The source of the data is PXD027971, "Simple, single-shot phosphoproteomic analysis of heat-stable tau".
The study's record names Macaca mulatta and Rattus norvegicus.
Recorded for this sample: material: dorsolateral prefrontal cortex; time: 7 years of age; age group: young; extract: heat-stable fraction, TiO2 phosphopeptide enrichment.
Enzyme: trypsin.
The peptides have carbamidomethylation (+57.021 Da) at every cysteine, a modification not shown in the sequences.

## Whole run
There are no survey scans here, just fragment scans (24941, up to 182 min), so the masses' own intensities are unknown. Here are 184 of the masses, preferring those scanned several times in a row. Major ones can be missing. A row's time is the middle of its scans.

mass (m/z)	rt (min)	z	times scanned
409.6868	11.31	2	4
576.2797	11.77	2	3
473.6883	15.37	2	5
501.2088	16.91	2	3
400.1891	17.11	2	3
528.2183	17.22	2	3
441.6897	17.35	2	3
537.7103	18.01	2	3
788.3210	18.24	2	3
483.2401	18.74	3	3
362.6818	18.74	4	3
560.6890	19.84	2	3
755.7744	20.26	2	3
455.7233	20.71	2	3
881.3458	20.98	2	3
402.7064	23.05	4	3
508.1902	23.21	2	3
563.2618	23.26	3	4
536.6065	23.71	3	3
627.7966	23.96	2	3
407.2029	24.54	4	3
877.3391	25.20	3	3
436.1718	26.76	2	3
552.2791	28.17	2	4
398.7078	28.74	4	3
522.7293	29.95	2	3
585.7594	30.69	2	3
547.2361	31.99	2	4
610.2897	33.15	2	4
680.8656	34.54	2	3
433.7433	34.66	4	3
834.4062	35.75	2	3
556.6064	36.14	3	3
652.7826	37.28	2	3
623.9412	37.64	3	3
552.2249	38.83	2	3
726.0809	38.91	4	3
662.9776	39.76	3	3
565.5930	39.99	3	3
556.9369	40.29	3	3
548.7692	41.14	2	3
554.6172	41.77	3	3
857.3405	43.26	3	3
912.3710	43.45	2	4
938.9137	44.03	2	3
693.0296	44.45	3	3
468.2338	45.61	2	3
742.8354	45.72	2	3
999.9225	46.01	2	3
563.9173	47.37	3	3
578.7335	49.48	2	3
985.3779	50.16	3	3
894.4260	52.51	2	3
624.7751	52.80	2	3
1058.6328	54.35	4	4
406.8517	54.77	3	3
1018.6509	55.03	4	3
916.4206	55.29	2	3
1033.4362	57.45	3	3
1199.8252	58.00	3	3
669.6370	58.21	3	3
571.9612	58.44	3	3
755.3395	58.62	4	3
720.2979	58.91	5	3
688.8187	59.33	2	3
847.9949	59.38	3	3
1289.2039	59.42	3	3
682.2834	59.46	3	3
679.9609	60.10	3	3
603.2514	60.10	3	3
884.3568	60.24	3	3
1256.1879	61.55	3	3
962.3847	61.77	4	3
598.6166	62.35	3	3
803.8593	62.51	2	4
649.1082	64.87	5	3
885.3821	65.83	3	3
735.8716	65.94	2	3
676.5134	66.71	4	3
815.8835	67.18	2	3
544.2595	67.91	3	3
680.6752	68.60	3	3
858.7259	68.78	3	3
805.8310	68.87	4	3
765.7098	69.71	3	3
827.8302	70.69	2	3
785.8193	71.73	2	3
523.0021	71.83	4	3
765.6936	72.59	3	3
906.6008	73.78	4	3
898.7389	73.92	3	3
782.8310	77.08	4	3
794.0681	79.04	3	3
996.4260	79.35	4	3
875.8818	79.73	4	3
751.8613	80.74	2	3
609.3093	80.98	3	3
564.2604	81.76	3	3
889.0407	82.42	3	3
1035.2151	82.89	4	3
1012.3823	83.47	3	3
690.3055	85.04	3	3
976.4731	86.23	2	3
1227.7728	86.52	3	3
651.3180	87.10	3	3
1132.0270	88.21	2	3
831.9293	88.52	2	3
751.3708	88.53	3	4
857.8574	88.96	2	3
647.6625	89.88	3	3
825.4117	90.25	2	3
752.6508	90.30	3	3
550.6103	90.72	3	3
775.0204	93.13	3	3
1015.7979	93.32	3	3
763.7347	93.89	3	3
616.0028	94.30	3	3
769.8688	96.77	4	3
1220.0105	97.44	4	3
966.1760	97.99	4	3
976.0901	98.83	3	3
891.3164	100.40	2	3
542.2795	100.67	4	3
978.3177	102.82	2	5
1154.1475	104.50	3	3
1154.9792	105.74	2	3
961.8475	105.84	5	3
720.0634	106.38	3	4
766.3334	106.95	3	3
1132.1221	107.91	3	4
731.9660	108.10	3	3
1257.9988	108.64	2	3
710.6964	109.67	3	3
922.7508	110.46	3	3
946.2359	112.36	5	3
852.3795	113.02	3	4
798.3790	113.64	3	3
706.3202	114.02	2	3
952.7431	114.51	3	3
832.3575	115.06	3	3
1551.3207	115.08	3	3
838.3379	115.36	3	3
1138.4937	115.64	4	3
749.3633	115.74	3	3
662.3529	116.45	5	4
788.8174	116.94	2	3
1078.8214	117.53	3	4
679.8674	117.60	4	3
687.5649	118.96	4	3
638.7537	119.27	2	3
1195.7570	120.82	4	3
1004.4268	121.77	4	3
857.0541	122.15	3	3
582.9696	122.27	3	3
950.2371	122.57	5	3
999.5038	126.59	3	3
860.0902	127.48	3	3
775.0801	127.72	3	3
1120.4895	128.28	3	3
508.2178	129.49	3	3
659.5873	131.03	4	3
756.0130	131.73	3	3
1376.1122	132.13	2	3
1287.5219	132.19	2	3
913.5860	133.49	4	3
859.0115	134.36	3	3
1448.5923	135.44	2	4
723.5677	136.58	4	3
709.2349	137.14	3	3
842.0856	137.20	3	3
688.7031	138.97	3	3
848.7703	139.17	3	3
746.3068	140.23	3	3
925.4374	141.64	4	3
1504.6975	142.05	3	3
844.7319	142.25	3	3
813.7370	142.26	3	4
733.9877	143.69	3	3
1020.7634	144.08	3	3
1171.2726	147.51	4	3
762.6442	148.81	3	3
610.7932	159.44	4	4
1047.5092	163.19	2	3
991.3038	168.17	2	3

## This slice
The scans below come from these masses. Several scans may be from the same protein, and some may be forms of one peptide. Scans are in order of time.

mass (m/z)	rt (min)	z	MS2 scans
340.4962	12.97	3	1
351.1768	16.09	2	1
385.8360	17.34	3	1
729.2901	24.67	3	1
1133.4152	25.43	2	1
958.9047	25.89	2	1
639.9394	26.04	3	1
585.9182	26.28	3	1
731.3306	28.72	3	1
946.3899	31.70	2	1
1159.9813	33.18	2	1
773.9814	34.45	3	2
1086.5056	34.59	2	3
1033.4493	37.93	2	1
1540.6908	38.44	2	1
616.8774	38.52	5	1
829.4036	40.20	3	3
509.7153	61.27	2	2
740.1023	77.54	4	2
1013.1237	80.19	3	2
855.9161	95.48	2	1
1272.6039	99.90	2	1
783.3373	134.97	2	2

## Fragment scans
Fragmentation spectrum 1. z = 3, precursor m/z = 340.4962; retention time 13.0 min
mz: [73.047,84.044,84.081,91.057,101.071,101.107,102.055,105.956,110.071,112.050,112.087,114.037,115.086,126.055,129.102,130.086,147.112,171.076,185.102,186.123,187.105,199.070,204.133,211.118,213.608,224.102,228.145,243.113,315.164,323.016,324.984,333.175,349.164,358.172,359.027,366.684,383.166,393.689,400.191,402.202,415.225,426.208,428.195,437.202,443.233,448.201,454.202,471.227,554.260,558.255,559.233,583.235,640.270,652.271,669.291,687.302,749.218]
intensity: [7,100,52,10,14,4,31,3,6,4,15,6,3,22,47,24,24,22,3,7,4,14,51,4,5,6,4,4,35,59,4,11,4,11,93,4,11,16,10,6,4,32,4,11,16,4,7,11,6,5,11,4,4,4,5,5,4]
Hits: {"ESARQDEGK": "very high"}
Fragment ions: 84.044 [immonium E-H2O], 84.081 [immonium K-NH3], 101.071 [immonium Q], 101.107 [immonium K], 102.055 [a1], 112.087 [immonium R-NH3], 129.102 [y1-H2O], 130.086 [y1-NH3], 147.112 [y1], 186.123 [y2-H2O], 187.105 [y2-NH3], 199.070 [b2-H2O], 204.133 [y2], 213.608 [b4-H2O 2+], 315.164 [y3-H2O], 333.175 [y3], 358.172 [y6-NH3 2+], 366.684 [y6 2+], 393.689 [y7-NH3 2+], 400.191 [RQD internal], 402.202 [y7 2+], 426.208 [b4-H2O], 437.202 [y8-NH3 2+], 443.233 [SARQ internal], 448.201 [y4], 471.227 [ARQD internal], 554.260 [b5-H2O], 559.233 [y5-NH3], 669.291 [b6-H2O], 687.302 [b6]

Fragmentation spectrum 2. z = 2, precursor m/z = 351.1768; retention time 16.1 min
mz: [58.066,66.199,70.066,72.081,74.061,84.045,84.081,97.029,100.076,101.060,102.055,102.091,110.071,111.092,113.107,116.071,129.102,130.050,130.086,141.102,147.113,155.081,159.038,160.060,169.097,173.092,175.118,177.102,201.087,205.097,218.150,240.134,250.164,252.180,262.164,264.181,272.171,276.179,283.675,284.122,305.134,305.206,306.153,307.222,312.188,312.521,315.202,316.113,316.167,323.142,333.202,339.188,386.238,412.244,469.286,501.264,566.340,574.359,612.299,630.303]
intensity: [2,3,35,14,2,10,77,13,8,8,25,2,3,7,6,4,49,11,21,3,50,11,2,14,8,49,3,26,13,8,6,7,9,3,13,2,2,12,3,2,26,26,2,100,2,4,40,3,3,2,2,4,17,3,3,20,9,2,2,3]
Hits: {"AEDAPAK": "very high"}
Fragment ions: 70.066 [immonium P], 84.045 [immonium E-H2O], 84.081 [immonium K-NH3], 102.055 [immonium E], 129.102 [y1-H2O], 130.086 [y1-NH3], 147.113 [y1], 173.092 [a2], 201.087 [b2], 218.150 [y2], 240.134 [APA internal], 284.122 [DAP internal], 315.202 [y3], 316.113 [b3], 386.238 [y4], 501.264 [y5], 612.299 [y6-H2O], 630.303 [y6]

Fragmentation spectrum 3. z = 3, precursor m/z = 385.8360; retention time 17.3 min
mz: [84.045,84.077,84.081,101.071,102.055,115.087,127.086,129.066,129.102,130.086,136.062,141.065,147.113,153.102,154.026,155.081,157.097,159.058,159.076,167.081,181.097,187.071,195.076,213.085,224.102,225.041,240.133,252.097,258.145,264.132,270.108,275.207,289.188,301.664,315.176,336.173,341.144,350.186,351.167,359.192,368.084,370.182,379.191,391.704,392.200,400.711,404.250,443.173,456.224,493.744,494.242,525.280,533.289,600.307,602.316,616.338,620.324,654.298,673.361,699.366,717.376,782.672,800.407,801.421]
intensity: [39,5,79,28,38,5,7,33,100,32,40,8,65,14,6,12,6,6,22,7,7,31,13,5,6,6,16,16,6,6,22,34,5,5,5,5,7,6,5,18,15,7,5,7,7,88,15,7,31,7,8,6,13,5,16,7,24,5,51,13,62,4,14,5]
Hits: {"AGET[Phospho]PSEEKK": "very high"}
Fragment ions: 84.045 [immonium E-H2O], 84.081 [immonium K-NH3], 101.071 [a2], 102.055 [immonium E], 129.066 [b2], 129.102 [y1-H2O], 130.086 [y1-NH3], 147.113 [y1], 159.076 [GE-CO internal], 187.071 [GE internal], 258.145 [y4-H2O 2+], 275.207 [y2], 301.664 [y5-H2O 2+], 341.144 [b4-H3PO4], 350.186 [y6-H2O 2+], 359.192 [y6 2+], 368.084 [GET[Phospho] internal], 400.711 [y7-H3PO4 2+], 404.250 [y3], 443.173 [PSEE internal], 493.744 [y9-H3PO4 2+], 494.242 [y9-H3PO4 2+ 13C], 533.289 [y4], 602.316 [y5-H2O], 620.324 [y5], 699.366 [y6-H2O], 717.376 [y6], 800.407 [y7-H3PO4]

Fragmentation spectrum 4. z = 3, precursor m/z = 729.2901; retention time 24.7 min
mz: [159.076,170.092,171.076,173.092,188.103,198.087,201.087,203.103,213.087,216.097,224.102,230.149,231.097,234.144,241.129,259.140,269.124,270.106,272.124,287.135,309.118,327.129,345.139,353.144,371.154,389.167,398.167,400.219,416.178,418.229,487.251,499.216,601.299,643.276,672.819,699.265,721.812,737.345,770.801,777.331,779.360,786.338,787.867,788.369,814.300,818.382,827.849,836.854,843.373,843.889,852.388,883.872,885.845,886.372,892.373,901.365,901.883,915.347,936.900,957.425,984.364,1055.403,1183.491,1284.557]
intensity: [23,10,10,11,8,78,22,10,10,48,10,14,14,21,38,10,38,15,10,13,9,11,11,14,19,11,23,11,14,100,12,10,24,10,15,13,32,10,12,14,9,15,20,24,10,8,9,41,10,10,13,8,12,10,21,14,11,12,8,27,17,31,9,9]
Hits: {"AGSAETESATKAS[Phospho]TDNS[Phospho]PSSK": "high"}
Fragment ions: 159.076 [SA internal], 173.092 [AT internal], 188.103 [a3], 198.087 [b3-H2O], 201.087 [AE internal], 203.103 [ET-CO internal], 213.087 [ET-H2O internal], 216.097 [b3], 230.149 [TK internal], 231.097 [ET internal], 234.144 [y2], 259.140 [a4], 269.124 [b4-H2O], 272.124 [PSS internal], 287.135 [b4], 345.139 [GSAE internal], 389.167 [SAET internal], 398.167 [b5-H2O], 400.219 [y4-H2O], 416.178 [b5], 418.229 [y4], 487.251 [y5-H3PO4], 499.216 [b6-H2O], 601.299 [y6-H3PO4], 699.265 [y6], 721.812 [y14-H3PO4 2+], 770.801 [y14 2+], 814.300 [y7], 836.854 [y16-H3PO4 2+], 885.845 [y16 2+], 915.347 [y8], 936.900 [y18-H3PO4 2+], 984.364 [y9-H3PO4], 1055.403 [y10-H3PO4], 1183.491 [y11-H3PO4], 1284.557 [y12-H3PO4]

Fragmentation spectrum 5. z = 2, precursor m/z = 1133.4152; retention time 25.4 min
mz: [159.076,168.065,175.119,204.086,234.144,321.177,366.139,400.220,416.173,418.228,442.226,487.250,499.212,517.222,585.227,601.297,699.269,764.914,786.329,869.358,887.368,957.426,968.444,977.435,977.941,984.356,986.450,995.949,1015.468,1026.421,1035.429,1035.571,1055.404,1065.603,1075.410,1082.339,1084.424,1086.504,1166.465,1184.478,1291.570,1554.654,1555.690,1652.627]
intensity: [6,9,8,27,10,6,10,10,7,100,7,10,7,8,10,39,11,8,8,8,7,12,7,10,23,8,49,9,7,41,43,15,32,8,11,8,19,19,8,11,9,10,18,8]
Hits: {"AGSAETES[Phospho]ATKAS[Phospho]TDNS[Phospho]PSSK": "low", "AGSAETES[Phospho]ATKAST[Phospho]DNS[Phospho]PSSK": "very low", "AGSAETESAT[Phospho]KAS[Phospho]TDNS[Phospho]PSSK": "very low", "AGSAETESAT[Phospho]KAST[Phospho]DNS[Phospho]PSSK": "very low"}
Positional isomers that this scan does not fully resolve.
Fragment ions, assuming the first: 159.076 [SA internal], 234.144 [y2], 321.177 [y3], 400.220 [y4-H2O], 416.173 [b5], 418.228 [y4], 487.250 [y5-H3PO4], 499.212 [b6-H2O], 517.222 [b6], 585.227 [y5], 601.297 [y6-H3PO4], 699.269 [y6], 786.329 [b9-H3PO4], 887.368 [b10-H3PO4], 984.356 [y9-H3PO4], 1015.468 [b11-H3PO4], 1055.404 [y10-H3PO4], 1082.339 [y9], 1084.424 [precursor-H3PO4 2+], 1086.504 [b12-H3PO4], 1166.465 [b12-H2O], 1184.478 [b12]

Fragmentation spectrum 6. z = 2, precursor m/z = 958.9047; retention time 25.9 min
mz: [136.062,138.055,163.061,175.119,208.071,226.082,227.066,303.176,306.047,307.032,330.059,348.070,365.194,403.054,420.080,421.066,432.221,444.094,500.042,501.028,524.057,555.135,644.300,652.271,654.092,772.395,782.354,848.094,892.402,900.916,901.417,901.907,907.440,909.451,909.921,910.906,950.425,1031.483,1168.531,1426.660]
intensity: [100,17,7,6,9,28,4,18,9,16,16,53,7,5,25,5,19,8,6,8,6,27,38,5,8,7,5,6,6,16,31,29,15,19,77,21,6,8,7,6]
Hits: {"S[Phospho]VSHGSNHMQKPDEQR": "moderate", "SVS[Phospho]HGSNHMQKPDEQR": "very low"}
Positional isomers that this scan does not fully resolve.
Fragment ions, assuming the first: 175.119 [y1], 303.176 [y2], 432.221 [y3], 644.300 [y5], 772.395 [y6], 782.354 [y13 2+], 909.921 [precursor-H3PO4 2+], 1031.483 [y8], 1168.531 [y9], 1426.660 [y12]

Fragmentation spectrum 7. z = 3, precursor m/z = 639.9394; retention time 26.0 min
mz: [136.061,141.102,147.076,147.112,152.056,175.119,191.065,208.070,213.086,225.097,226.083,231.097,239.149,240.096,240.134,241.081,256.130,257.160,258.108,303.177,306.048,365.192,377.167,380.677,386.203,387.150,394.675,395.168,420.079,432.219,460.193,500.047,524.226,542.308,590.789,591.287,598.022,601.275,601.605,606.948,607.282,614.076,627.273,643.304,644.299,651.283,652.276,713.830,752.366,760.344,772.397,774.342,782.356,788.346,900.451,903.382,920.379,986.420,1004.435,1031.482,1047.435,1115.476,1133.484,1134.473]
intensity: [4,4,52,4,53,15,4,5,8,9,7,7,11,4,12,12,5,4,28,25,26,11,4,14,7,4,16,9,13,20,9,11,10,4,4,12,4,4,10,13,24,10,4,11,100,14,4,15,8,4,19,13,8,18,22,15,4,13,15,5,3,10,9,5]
Hits: {"S[Phospho]VSHGSNHMQKPDEQR via the M+1 peak": "moderate", "SVS[Phospho]HGSNHMQKPDEQR via the M+1 peak": "very low"}
Positional isomers that this scan does not fully resolve.
Fragment ions, assuming the first: 175.119 [y1], 256.130 [b3-H3PO4], 303.177 [y2], 394.675 [b8-H3PO4 2+], 432.219 [y3], 460.193 [b9-H3PO4 2+], 524.226 [b10-H3PO4 2+], 606.948 [precursor-H3PO4 3+], 607.282 [precursor-H3PO4 3+ 13C], 627.273 [y5-NH3], 644.299 [y5], 651.283 [b7-H3PO4], 713.830 [y12 2+], 772.397 [y6], 782.356 [y13 2+], 788.346 [b8-H3PO4], 900.451 [y7], 1047.435 [b10-H3PO4]

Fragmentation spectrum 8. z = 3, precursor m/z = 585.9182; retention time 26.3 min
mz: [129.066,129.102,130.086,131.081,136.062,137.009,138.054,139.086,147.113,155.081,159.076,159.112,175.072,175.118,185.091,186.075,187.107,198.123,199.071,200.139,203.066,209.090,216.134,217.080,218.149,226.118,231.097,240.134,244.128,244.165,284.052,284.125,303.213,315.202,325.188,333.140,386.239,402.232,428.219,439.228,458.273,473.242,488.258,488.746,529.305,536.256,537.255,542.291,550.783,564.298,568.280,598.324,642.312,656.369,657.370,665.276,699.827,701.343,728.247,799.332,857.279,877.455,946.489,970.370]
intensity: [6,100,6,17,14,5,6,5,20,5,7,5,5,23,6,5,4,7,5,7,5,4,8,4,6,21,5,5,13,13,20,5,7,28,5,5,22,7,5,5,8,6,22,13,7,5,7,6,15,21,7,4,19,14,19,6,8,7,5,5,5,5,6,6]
Against scan 2, this peptide measures about 1054.39 Da heavier. Recurring here: that scan's y1, y2, y3 and y4.
Hits: {"ASTDNS[Phospho]PSSKAEDAPAK": "very high"}
Fragment ions: 129.102 [y1-H2O], 130.086 [y1-NH3], 131.081 [a2], 147.113 [y1], 159.076 [b2], 200.139 [y2-H2O], 218.149 [y2], 240.134 [APA internal], 284.125 [DAP internal], 315.202 [y3], 386.239 [y4], 550.783 [y11 2+], 642.312 [y13-H3PO4 2+], 699.827 [y14-H3PO4 2+], 701.343 [y7], 799.332 [y15 2+]

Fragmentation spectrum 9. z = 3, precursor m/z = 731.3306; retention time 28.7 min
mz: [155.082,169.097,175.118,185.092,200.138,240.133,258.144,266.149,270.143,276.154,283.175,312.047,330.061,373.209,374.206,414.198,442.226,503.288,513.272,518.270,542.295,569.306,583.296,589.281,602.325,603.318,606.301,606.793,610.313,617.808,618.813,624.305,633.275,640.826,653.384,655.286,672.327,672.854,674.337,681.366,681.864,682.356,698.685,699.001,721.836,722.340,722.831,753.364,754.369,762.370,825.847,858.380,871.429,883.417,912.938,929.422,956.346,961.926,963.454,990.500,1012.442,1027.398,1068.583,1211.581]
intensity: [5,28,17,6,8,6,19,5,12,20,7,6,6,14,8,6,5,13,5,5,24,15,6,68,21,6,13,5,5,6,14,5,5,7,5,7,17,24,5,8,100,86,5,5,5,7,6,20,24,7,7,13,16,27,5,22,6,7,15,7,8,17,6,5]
Hits: {"PATGSKPDEPGKAGET[Phospho]PSEEK": "very high"}
Fragment ions: 155.082 [PG internal], 169.097 [b2], 185.092 [PS internal], 200.138 [KA internal], 258.144 [y2-H2O], 270.143 [b3], 276.154 [y2], 283.175 [PGK internal], 414.198 [b5], 542.295 [b6], 583.296 [b12 2+], 589.281 [y5], 606.301 [y12-H3PO4 2+], 618.813 [b13 2+], 655.286 [y12 2+], 672.327 [y6-H3PO4], 753.364 [b16-H3PO4 2+], 754.369 [b8], 825.847 [y15 2+], 858.380 [y8-H3PO4], 883.417 [b9], 912.938 [y18-H3PO4 2+], 929.422 [y9-H3PO4], 956.346 [y8], 961.926 [y18 2+], 1012.442 [y19 2+], 1027.398 [y9], 1211.581 [y12-H3PO4]

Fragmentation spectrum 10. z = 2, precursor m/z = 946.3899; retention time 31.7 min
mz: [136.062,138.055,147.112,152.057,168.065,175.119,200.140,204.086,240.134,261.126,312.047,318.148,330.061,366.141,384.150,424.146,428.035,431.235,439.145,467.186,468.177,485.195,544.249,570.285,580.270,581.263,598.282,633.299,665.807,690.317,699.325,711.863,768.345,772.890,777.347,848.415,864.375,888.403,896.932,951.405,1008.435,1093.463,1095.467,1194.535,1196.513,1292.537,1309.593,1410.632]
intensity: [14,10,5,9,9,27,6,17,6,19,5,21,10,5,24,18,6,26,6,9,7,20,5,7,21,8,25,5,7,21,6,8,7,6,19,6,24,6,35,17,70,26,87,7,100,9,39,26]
Hits: {"AS[Phospho]NETLTSGSSSGSDQQR": "very high"}
Fragment ions: 175.119 [y1], 384.150 [b4-H3PO4], 431.235 [y3], 485.195 [b5-H3PO4], 598.282 [b6-H3PO4], 633.299 [y5], 690.317 [y6], 699.325 [b7-H3PO4], 777.347 [y7], 864.375 [y8], 951.405 [y9], 1008.435 [y10], 1095.467 [y11], 1196.513 [y12], 1309.593 [y13], 1410.632 [y14]

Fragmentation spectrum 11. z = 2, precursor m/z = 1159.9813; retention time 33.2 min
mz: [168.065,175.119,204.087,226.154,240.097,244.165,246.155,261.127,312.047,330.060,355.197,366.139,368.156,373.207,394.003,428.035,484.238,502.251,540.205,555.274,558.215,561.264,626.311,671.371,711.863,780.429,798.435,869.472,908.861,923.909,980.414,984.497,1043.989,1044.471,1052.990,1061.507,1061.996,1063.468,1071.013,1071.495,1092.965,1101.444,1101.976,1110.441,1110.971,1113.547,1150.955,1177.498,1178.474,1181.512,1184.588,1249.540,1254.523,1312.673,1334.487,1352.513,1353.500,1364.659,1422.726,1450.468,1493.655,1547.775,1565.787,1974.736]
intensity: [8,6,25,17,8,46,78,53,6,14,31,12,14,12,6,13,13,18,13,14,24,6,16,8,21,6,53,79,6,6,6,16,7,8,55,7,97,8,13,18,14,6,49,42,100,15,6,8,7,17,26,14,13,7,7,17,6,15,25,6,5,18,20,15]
Hits: {"ASTDNS[Phospho]PS[Phospho]SKAEDAPAKEEPK": "very low", "ASTDNS[Phospho]PSS[Phospho]KAEDAPAKEEPK": "very low", "AS[Phospho]TDNSPS[Phospho]SKAEDAPAKEEPK": "very low"}
Positional isomers that this scan does not fully resolve.
Fragment ions, assuming the first: 226.154 [y2-H2O], 244.165 [y2], 355.197 [y3-H2O], 373.207 [y3], 484.238 [y4-H2O], 502.251 [y4], 555.274 [PAKEE internal], 558.215 [b6-H3PO4], 780.429 [y7-H2O], 798.435 [y7], 869.472 [y8], 923.909 [y17-H3PO4 2+], 984.497 [y9], 1110.971 [precursor-H3PO4 2+], 1113.547 [y10], 1150.955 [precursor-H2O 2+], 1184.588 [y11], 1312.673 [y12], 1352.513 [b13-H3PO4], 1450.468 [b13], 1565.787 [y15-H3PO4]

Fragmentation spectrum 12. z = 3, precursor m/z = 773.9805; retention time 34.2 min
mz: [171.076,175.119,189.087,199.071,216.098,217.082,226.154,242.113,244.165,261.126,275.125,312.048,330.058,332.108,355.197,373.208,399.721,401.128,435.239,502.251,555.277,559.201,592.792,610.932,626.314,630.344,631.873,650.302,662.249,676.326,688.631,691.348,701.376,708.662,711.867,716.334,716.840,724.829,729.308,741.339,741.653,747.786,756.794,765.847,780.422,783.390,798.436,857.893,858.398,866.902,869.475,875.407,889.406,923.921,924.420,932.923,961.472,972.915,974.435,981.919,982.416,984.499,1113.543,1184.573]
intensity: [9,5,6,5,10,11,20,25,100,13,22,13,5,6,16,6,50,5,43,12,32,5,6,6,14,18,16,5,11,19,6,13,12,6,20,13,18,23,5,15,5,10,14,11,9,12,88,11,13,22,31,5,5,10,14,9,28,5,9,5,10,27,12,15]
Hits: {"ASTDN[Deamidated]S[Phospho]PSS[Phospho]KAEDAPAKEEPK": "high"}
Fragment ions: 171.076 [ST-H2O internal], 189.087 [ST internal], 199.071 [TD-H2O internal], 217.082 [TD internal], 226.154 [y2-H2O], 242.113 [b3-H2O], 244.165 [y2], 332.108 [TDN[Deamidated] internal], 355.197 [y3-H2O], 373.208 [y3], 399.721 [y7 2+], 435.239 [y8 2+], 502.251 [y4], 555.277 [PAKEE internal], 559.201 [b6-H3PO4], 592.792 [y11 2+], 630.344 [y5], 691.348 [y13-H3PO4 2+], 701.376 [y6], 780.422 [y7-H2O], 783.390 [y15-H3PO4 2+], 798.436 [y7], 869.475 [y8], 981.919 [y18-H3PO4 2+], 982.416 [y18-H3PO4 2+ 13C], 984.499 [y9], 1113.543 [y10], 1184.573 [y11]

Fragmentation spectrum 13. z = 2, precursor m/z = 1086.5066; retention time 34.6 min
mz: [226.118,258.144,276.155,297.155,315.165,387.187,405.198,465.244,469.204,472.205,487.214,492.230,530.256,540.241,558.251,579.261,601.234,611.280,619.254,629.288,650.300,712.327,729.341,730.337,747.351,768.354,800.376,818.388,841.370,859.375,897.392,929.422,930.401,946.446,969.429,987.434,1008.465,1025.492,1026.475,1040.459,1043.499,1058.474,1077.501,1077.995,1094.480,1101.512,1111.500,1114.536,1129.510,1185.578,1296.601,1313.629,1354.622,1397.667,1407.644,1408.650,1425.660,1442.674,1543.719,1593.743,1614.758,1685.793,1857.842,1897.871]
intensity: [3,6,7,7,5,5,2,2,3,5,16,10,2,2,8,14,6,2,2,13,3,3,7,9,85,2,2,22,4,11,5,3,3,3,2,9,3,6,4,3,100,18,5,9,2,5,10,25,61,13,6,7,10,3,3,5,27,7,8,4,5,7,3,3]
Hits: {"KGEGDAATEQAAPQAPASSEEK": "very high"}
Fragment ions: 226.118 [PQ internal], 258.144 [y2-H2O], 276.155 [y2], 297.155 [b3-H2O], 315.165 [b3], 387.187 [y3-H2O], 405.198 [y3], 465.244 [PQAPA internal], 469.204 [b5-H2O], 472.205 [PASSE internal], 487.214 [b5], 492.230 [y4], 530.256 [a6], 540.241 [b6-H2O], 558.251 [b6], 579.261 [y5], 611.280 [b7-H2O], 629.288 [b7], 650.300 [y6], 712.327 [b8-H2O], 729.341 [y7-H2O], 730.337 [b8], 747.351 [y7], 800.376 [y8-H2O], 818.388 [y8], 841.370 [b9-H2O], 859.375 [b9], 929.422 [y19 2+], 946.446 [y9], 969.429 [b10-H2O], 987.434 [b10], 1025.492 [y10-H2O], 1026.475 [y10-NH3], 1040.459 [b11-H2O], 1043.499 [y10], 1058.474 [b11], 1077.501 [precursor-H2O 2+], 1077.995 [precursor-NH3 2+], 1101.512 [a12], 1111.500 [b12-H2O], 1114.536 [y11], 1129.510 [b12], 1185.578 [y12], 1296.601 [y13-NH3], 1313.629 [y13], 1354.622 [b14], 1397.667 [a15], 1407.644 [b15-H2O], 1408.650 [b15-H2O 13C], 1425.660 [b15], 1442.674 [y14], 1543.719 [y15], 1593.743 [b17], 1614.758 [y16], 1685.793 [y17], 1857.842 [y19]

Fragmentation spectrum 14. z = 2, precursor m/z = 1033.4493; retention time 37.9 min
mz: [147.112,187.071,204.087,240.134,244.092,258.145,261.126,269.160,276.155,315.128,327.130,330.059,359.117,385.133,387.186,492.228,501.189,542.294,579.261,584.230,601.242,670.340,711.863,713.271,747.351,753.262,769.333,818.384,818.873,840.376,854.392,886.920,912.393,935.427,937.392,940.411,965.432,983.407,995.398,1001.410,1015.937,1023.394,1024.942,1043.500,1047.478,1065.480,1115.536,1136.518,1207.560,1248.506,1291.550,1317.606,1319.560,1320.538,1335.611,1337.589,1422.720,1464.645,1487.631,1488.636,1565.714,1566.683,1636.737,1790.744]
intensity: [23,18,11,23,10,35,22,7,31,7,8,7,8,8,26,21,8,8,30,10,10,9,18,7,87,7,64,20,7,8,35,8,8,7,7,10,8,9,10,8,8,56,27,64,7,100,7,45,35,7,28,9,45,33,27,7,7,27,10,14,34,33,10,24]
Hits: no confident match

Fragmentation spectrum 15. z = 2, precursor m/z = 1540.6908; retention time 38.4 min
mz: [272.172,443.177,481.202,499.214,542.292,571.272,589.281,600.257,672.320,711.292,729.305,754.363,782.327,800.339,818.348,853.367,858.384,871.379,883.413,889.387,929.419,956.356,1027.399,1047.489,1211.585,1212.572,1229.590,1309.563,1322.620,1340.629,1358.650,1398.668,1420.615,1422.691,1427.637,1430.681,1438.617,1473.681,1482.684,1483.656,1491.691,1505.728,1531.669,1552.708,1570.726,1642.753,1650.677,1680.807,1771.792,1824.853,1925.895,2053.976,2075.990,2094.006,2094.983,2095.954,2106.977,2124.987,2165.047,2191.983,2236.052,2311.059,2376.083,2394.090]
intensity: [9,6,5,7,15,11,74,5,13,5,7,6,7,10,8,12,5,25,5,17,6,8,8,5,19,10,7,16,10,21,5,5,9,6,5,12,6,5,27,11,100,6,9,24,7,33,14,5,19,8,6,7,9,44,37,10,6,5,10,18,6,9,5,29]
Relative to scan 9, this peptide measures about 888.40 Da heavier. Shared peaks include that scan's y5, y8 and y9. Moved by the same mass: that scan's b6 to 1430.681 (b16 here), b8 to 1642.753 (b18 here), b9 to 1771.792 (b19 here).
Hits: {"GEGTTATEAAPATGSKPDEPGKAGET[Phospho]PSEEK": "high"}
Fragment ions: 443.177 [PSEE internal], 499.214 [b6-H2O], 542.292 [PATGSK internal], 571.272 [y5-H2O], 589.281 [y5], 600.257 [b7-H2O], 672.320 [y6-H3PO4], 729.305 [b8-H2O], 800.339 [b9-H2O], 818.348 [b9], 858.384 [y8-H3PO4], 871.379 [b10-H2O], 889.387 [b10], 929.419 [y9-H3PO4], 956.356 [y8], 1027.399 [y9], 1047.489 [y21-H3PO4 2+], 1211.585 [y12-H3PO4], 1309.563 [y12], 1340.629 [y13-H3PO4], 1398.668 [y29-H3PO4 2+], 1420.615 [y13-H2O], 1430.681 [b16], 1438.617 [y13], 1491.691 [precursor-H3PO4 2+], 1531.669 [precursor-H2O 2+], 1552.708 [y15-H3PO4], 1642.753 [b18], 1650.677 [y15], 1680.807 [y16-H3PO4], 1771.792 [b19], 1824.853 [y18-H3PO4], 1925.895 [b21], 2053.976 [b22], 2094.006 [y21-H3PO4], 2106.977 [b23-H2O], 2124.987 [b23], 2165.047 [y22-H3PO4], 2191.983 [y21], 2236.052 [y23-H3PO4], 2311.059 [b25], 2394.090 [b26-H3PO4]

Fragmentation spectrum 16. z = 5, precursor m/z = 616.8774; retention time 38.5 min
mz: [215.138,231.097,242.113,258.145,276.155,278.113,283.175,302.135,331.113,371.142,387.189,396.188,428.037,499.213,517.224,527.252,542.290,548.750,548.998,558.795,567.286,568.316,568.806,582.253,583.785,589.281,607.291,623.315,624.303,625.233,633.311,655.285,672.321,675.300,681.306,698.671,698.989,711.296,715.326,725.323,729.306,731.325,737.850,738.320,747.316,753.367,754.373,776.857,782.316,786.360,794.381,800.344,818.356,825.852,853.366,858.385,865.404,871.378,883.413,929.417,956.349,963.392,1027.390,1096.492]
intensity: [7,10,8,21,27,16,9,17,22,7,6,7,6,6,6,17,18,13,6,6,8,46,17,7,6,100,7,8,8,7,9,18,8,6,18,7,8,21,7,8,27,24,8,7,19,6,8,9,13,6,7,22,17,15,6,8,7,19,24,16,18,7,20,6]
The same neutral mass as scan 15, in a different charge state and at about the same time. Recurring here: that scan's b9, y5, y8 and y9.
Hits: {"GEGTTATEAAPATGSKPDEPGKAGET[Phospho]PSEEK": "high"}
Fragment ions: 231.097 [TE internal], 258.145 [y2-H2O], 276.155 [y2], 283.175 [PGK internal], 302.135 [ATE internal], 387.189 [y3-H2O], 499.213 [b6-H2O], 517.224 [b6], 542.290 [PATGSK internal], 589.281 [y5], 624.303 [PDEPGK internal], 655.285 [y12 2+], 672.321 [y6-H3PO4], 675.300 [y19 3+], 698.989 [y20 3+], 711.296 [y13-NH3 2+], 729.306 [b8-H2O], 731.325 [y21 3+], 747.316 [b8], 776.857 [y15-H3PO4 2+], 800.344 [b9-H2O], 818.356 [b9], 825.852 [y15 2+], 858.385 [y8-H3PO4], 871.378 [b10-H2O], 929.417 [y9-H3PO4], 956.349 [y8], 1027.390 [y9], 1096.492 [y21 2+]

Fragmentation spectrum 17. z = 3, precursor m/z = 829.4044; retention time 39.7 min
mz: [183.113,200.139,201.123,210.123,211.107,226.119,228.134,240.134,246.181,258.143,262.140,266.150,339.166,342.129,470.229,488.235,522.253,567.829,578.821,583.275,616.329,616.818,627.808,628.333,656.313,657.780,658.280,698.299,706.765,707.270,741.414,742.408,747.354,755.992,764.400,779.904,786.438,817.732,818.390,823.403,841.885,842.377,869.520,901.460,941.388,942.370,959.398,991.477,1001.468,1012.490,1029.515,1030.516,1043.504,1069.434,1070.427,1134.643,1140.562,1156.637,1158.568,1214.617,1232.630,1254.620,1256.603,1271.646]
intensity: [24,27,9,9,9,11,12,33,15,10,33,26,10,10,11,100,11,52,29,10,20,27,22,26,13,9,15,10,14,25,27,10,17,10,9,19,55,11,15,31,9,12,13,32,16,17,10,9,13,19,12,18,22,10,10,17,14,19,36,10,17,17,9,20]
Hits: no confident match

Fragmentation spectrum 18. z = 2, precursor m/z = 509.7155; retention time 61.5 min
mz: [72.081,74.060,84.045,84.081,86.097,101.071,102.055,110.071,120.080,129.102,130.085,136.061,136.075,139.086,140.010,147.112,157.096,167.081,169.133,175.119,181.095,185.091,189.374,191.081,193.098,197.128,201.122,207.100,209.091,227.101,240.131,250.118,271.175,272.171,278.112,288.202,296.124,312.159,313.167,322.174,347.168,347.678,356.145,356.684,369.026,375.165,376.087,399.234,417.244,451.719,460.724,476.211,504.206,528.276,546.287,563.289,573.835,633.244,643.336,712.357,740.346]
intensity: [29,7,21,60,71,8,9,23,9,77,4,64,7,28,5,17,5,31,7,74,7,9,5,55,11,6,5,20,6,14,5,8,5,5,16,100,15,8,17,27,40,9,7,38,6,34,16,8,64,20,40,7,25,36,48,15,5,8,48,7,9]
Hits: {"[Gln->pyro-Glu]-QPS[Phospho]PEEIR": "low", "[Gln->pyro-Glu]-QPS[Phospho]PEELR": "low"}
The sequence fits with Ile and with Leu.
Fragment ions, assuming the first: 84.045 [a1], 86.097 [immonium L/I], 101.071 [immonium Q], 102.055 [immonium E], 175.119 [y1], 181.095 [a2], 191.081 [b2-H2O], 209.091 [b2], 227.101 [PE internal], 271.175 [y2-NH3], 278.112 [b3-H3PO4], 288.202 [y2], 313.167 [y5-H2O 2+], 322.174 [y5 2+], 356.145 [PEE internal], 356.684 [y6-H3PO4 2+], 375.165 [b4-H3PO4], 376.087 [b3], 399.234 [y3-H2O], 417.244 [y3], 460.724 [precursor-H3PO4 2+], 504.206 [b5-H3PO4], 528.276 [y4-H2O], 546.287 [y4], 633.244 [b6-H3PO4], 643.336 [y5], 712.357 [y6-H3PO4]

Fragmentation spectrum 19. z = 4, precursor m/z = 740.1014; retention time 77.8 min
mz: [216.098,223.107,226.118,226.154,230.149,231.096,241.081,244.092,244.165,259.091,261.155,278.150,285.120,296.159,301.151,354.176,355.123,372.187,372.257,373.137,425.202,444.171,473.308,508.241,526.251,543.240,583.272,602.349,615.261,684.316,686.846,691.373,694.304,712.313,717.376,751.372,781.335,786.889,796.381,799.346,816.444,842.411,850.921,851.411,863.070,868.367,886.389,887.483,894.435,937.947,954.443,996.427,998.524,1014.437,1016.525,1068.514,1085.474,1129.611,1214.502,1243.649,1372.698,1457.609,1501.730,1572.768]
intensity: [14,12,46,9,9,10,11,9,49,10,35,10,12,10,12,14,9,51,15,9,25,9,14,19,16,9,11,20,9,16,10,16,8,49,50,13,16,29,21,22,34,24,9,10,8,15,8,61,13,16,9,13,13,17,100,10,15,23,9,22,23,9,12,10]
Hits: {"ATAQPPTETGESSQAEENIEAVDETKPK": "very high"}
Fragment ions: 216.098 [SQ internal], 226.118 [b3-H2O], 226.154 [y2-H2O], 230.149 [TK internal], 231.096 [TE internal], 241.081 [EE-H2O internal], 244.092 [EN internal], 244.165 [y2], 259.091 [EE internal], 278.150 [PPT-H2O internal], 296.159 [PPT internal], 301.151 [TAQ internal], 354.176 [b4-H2O], 355.123 [EEN-H2O internal], 372.187 [b4], 372.257 [y3], 373.137 [EEN internal], 425.202 [PPTE internal], 444.171 [AEEN internal], 473.308 [y4], 526.251 [PPTET internal], 583.272 [PPTETG internal], 602.349 [y5], 615.261 [PTETGE internal], 686.846 [y12 2+], 717.376 [y6], 751.372 [y13 2+], 786.889 [y14 2+], 796.381 [b8], 816.444 [y7], 842.411 [y15-NH3 2+], 850.921 [y15 2+], 887.483 [y8], 894.435 [y16 2+], 937.947 [y17 2+], 954.443 [b10], 1016.525 [y9], 1129.611 [y10], 1243.649 [y11], 1372.698 [y12], 1501.730 [y13], 1572.768 [y14]

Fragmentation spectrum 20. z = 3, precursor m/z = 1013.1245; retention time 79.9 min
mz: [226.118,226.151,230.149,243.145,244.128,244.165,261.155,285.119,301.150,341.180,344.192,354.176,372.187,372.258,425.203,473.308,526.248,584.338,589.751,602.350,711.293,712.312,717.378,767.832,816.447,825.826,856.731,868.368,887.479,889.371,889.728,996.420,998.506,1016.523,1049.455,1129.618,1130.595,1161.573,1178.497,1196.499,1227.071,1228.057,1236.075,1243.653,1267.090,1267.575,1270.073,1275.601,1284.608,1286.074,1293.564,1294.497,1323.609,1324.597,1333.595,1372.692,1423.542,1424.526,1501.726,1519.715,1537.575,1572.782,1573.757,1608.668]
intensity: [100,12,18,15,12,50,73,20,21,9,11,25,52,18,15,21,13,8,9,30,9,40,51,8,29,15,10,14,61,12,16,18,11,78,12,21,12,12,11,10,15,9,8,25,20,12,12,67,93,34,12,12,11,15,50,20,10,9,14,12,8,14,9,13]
Hits: {"ATAQPPTETGES[Phospho]SQAEENIEAVDETKPK": "very low", "ATAQPPTETGESS[Phospho]QAEENIEAVDETKPK": "very low", "ATAQPPT[Phospho]ETGESSQAEENIEAVDETKPK": "very low", "ATAQPPTET[Phospho]GESSQAEENIEAVDETKPK": "very low"}
Positional isomers that this scan does not fully resolve.
Fragment ions, assuming the first: 226.118 [b3-H2O], 230.149 [TK internal], 244.128 [b3], 244.165 [y2], 301.150 [TAQ internal], 344.192 [a4], 354.176 [b4-H2O], 372.187 [b4], 372.258 [y3], 425.203 [PPTE internal], 473.308 [y4], 526.248 [PPTET internal], 584.338 [y5-H2O], 602.350 [y5], 717.378 [y6], 816.447 [y7], 887.479 [y8], 998.506 [y9-H2O], 1016.523 [y9], 1129.618 [y10], 1236.075 [y23-H3PO4 2+], 1243.653 [y11], 1284.608 [y24-H3PO4 2+], 1324.597 [y24-H2O 2+], 1333.595 [y24 2+], 1372.692 [y12], 1501.726 [y13], 1572.782 [y14]

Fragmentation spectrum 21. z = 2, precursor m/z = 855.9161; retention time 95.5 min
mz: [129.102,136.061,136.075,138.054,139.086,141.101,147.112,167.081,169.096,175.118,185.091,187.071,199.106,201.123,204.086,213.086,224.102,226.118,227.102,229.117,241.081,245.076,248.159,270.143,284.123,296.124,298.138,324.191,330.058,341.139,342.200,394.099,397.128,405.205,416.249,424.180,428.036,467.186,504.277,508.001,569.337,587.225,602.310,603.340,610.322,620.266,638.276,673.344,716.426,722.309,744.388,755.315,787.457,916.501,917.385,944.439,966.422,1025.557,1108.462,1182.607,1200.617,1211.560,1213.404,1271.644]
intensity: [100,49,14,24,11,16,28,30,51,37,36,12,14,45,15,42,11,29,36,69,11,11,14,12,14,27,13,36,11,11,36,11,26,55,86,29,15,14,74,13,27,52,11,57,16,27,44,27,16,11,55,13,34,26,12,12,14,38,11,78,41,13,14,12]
Hits: {"EVLASS[Phospho]QEALVVTER": "high"}
Fragment ions: 175.118 [y1], 201.123 [a2], 229.117 [b2], 324.191 [b3-H2O], 342.200 [b3], 405.205 [y3], 504.277 [y4], 603.340 [y5], 716.426 [y6], 787.457 [y7], 916.501 [y8], 1200.617 [y11-H3PO4], 1211.560 [y10], 1271.644 [y12-H3PO4]

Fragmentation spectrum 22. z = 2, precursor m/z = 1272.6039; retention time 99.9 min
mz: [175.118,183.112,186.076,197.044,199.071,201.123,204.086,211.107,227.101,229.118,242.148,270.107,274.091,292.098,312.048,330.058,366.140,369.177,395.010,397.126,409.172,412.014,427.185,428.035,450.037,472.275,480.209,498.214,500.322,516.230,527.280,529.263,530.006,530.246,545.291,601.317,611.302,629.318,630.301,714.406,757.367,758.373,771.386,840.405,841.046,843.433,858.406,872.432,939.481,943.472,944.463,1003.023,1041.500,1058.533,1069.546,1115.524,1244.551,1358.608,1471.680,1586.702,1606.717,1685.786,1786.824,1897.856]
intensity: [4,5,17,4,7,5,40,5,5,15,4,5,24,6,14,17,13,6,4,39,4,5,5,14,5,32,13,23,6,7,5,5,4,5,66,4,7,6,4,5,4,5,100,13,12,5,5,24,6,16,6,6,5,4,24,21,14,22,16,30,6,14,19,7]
Hits: unassigned

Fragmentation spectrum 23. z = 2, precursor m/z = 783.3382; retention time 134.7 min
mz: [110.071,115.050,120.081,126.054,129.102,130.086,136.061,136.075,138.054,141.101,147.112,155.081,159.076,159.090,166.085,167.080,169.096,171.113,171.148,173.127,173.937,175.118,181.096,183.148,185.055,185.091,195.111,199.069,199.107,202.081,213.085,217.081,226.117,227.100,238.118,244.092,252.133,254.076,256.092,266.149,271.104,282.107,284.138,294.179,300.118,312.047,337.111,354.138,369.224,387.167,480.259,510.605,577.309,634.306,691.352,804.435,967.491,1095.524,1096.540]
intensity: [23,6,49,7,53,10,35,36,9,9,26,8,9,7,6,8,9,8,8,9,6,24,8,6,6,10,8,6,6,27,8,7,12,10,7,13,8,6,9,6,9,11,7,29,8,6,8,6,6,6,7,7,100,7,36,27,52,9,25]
Hits: {"SNS[Phospho]TEYLNPWFK": "high", "SNST[Phospho]EYLNPWFK": "very low"}
Positional isomers that this scan does not fully resolve.
Fragment ions, assuming the first: 120.081 [immonium F], 129.102 [y1-H2O], 130.086 [y1-NH3], 136.075 [immonium Y], 147.112 [y1], 159.090 [immonium W], 185.055 [b2-NH3], 202.081 [b2], 271.104 [b3-H3PO4], 284.138 [PW internal], 294.179 [y2], 480.259 [y3], 577.309 [y4], 691.352 [y5], 804.435 [y6], 967.491 [y7], 1096.540 [y8]

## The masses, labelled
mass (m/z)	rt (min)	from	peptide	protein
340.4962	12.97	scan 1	ESARQDEGK	Neuromodulin (G7MKD0)
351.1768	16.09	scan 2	AEDAPAK	Neuromodulin (G7MKD0)
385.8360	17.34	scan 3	AGET[Phospho]PSEEKK	Neuromodulin (G7MKD0)
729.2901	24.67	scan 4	AGSAETESATKAS[Phospho]TDNS[Phospho]PSSK	Neuromodulin (G7MKD0)
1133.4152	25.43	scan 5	AGSAETES[Phospho]ATKAS[Phospho]TDNS[Phospho]PSSK (site uncertain)	Neuromodulin (G7MKD0)
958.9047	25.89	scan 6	S[Phospho]VSHGSNHMQKPDEQR (site uncertain)	BAT2 N-terminal domain-containing protein (G7MFB9)
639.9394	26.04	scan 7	S[Phospho]VSHGSNHMQKPDEQR via the M+1 peak (site uncertain)	BAT2 N-terminal domain-containing protein (G7MFB9)
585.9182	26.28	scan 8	ASTDNS[Phospho]PSSKAEDAPAK	Neuromodulin (G7MKD0)
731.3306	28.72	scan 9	PATGSKPDEPGKAGET[Phospho]PSEEK	Neuromodulin (G7MKD0)
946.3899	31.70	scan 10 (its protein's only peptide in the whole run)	AS[Phospho]NETLTSGSSSGSDQQR	SPATA33 (rests on one peptide)
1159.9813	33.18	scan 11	ASTDNS[Phospho]PS[Phospho]SKAEDAPAKEEPK (only a guess)	Neuromodulin (G7MKD0), if the peptide is right
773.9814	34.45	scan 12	ASTDN[Deamidated]S[Phospho]PSS[Phospho]KAEDAPAKEEPK	Neuromodulin (G7MKD0)
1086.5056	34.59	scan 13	KGEGDAATEQAAPQAPASSEEK	Neuromodulin (G7MKD0)
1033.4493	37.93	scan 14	no label	-
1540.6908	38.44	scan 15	GEGTTATEAAPATGSKPDEPGKAGET[Phospho]PSEEK	Neuromodulin (G7MKD0)
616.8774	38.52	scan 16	GEGTTATEAAPATGSKPDEPGKAGET[Phospho]PSEEK	Neuromodulin (G7MKD0)
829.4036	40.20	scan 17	no label	-
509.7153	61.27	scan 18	[Gln->pyro-Glu]-QPS[Phospho]PEEIR (I or L uncertain)	BAT2 N-terminal domain-containing protein (G7MFB9)
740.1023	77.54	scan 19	ATAQPPTETGESSQAEENIEAVDETKPK	Neuromodulin (G7MKD0)
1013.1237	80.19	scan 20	ATAQPPTETGES[Phospho]SQAEENIEAVDETKPK (site uncertain)	Neuromodulin (G7MKD0)
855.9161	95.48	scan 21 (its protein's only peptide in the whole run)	EVLASS[Phospho]QEALVVTER	GREM2 (rests on one peptide)
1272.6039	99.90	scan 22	no label	-
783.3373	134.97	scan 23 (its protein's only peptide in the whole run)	SNS[Phospho]TEYLNPWFK (site uncertain)	ADAM22 (rests on one peptide)

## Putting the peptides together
- Scans 1, 2, 3, 4, 5, 8, 9, 12, 13, 15, 16, 19 and 20: 10 peptides of Neuromodulin (EGK_11312, G7MKD0). These scans cover residues 119-203 and 228-264 of its 275 residues. Scan 11 may belong here too.
- Scans 6, 7 and 18: 2 peptides of BAT2 N-terminal domain-containing protein (EGK_01965, G7MFB9). These scans cover residues 500-507 and 924-939 of its 2895 residues.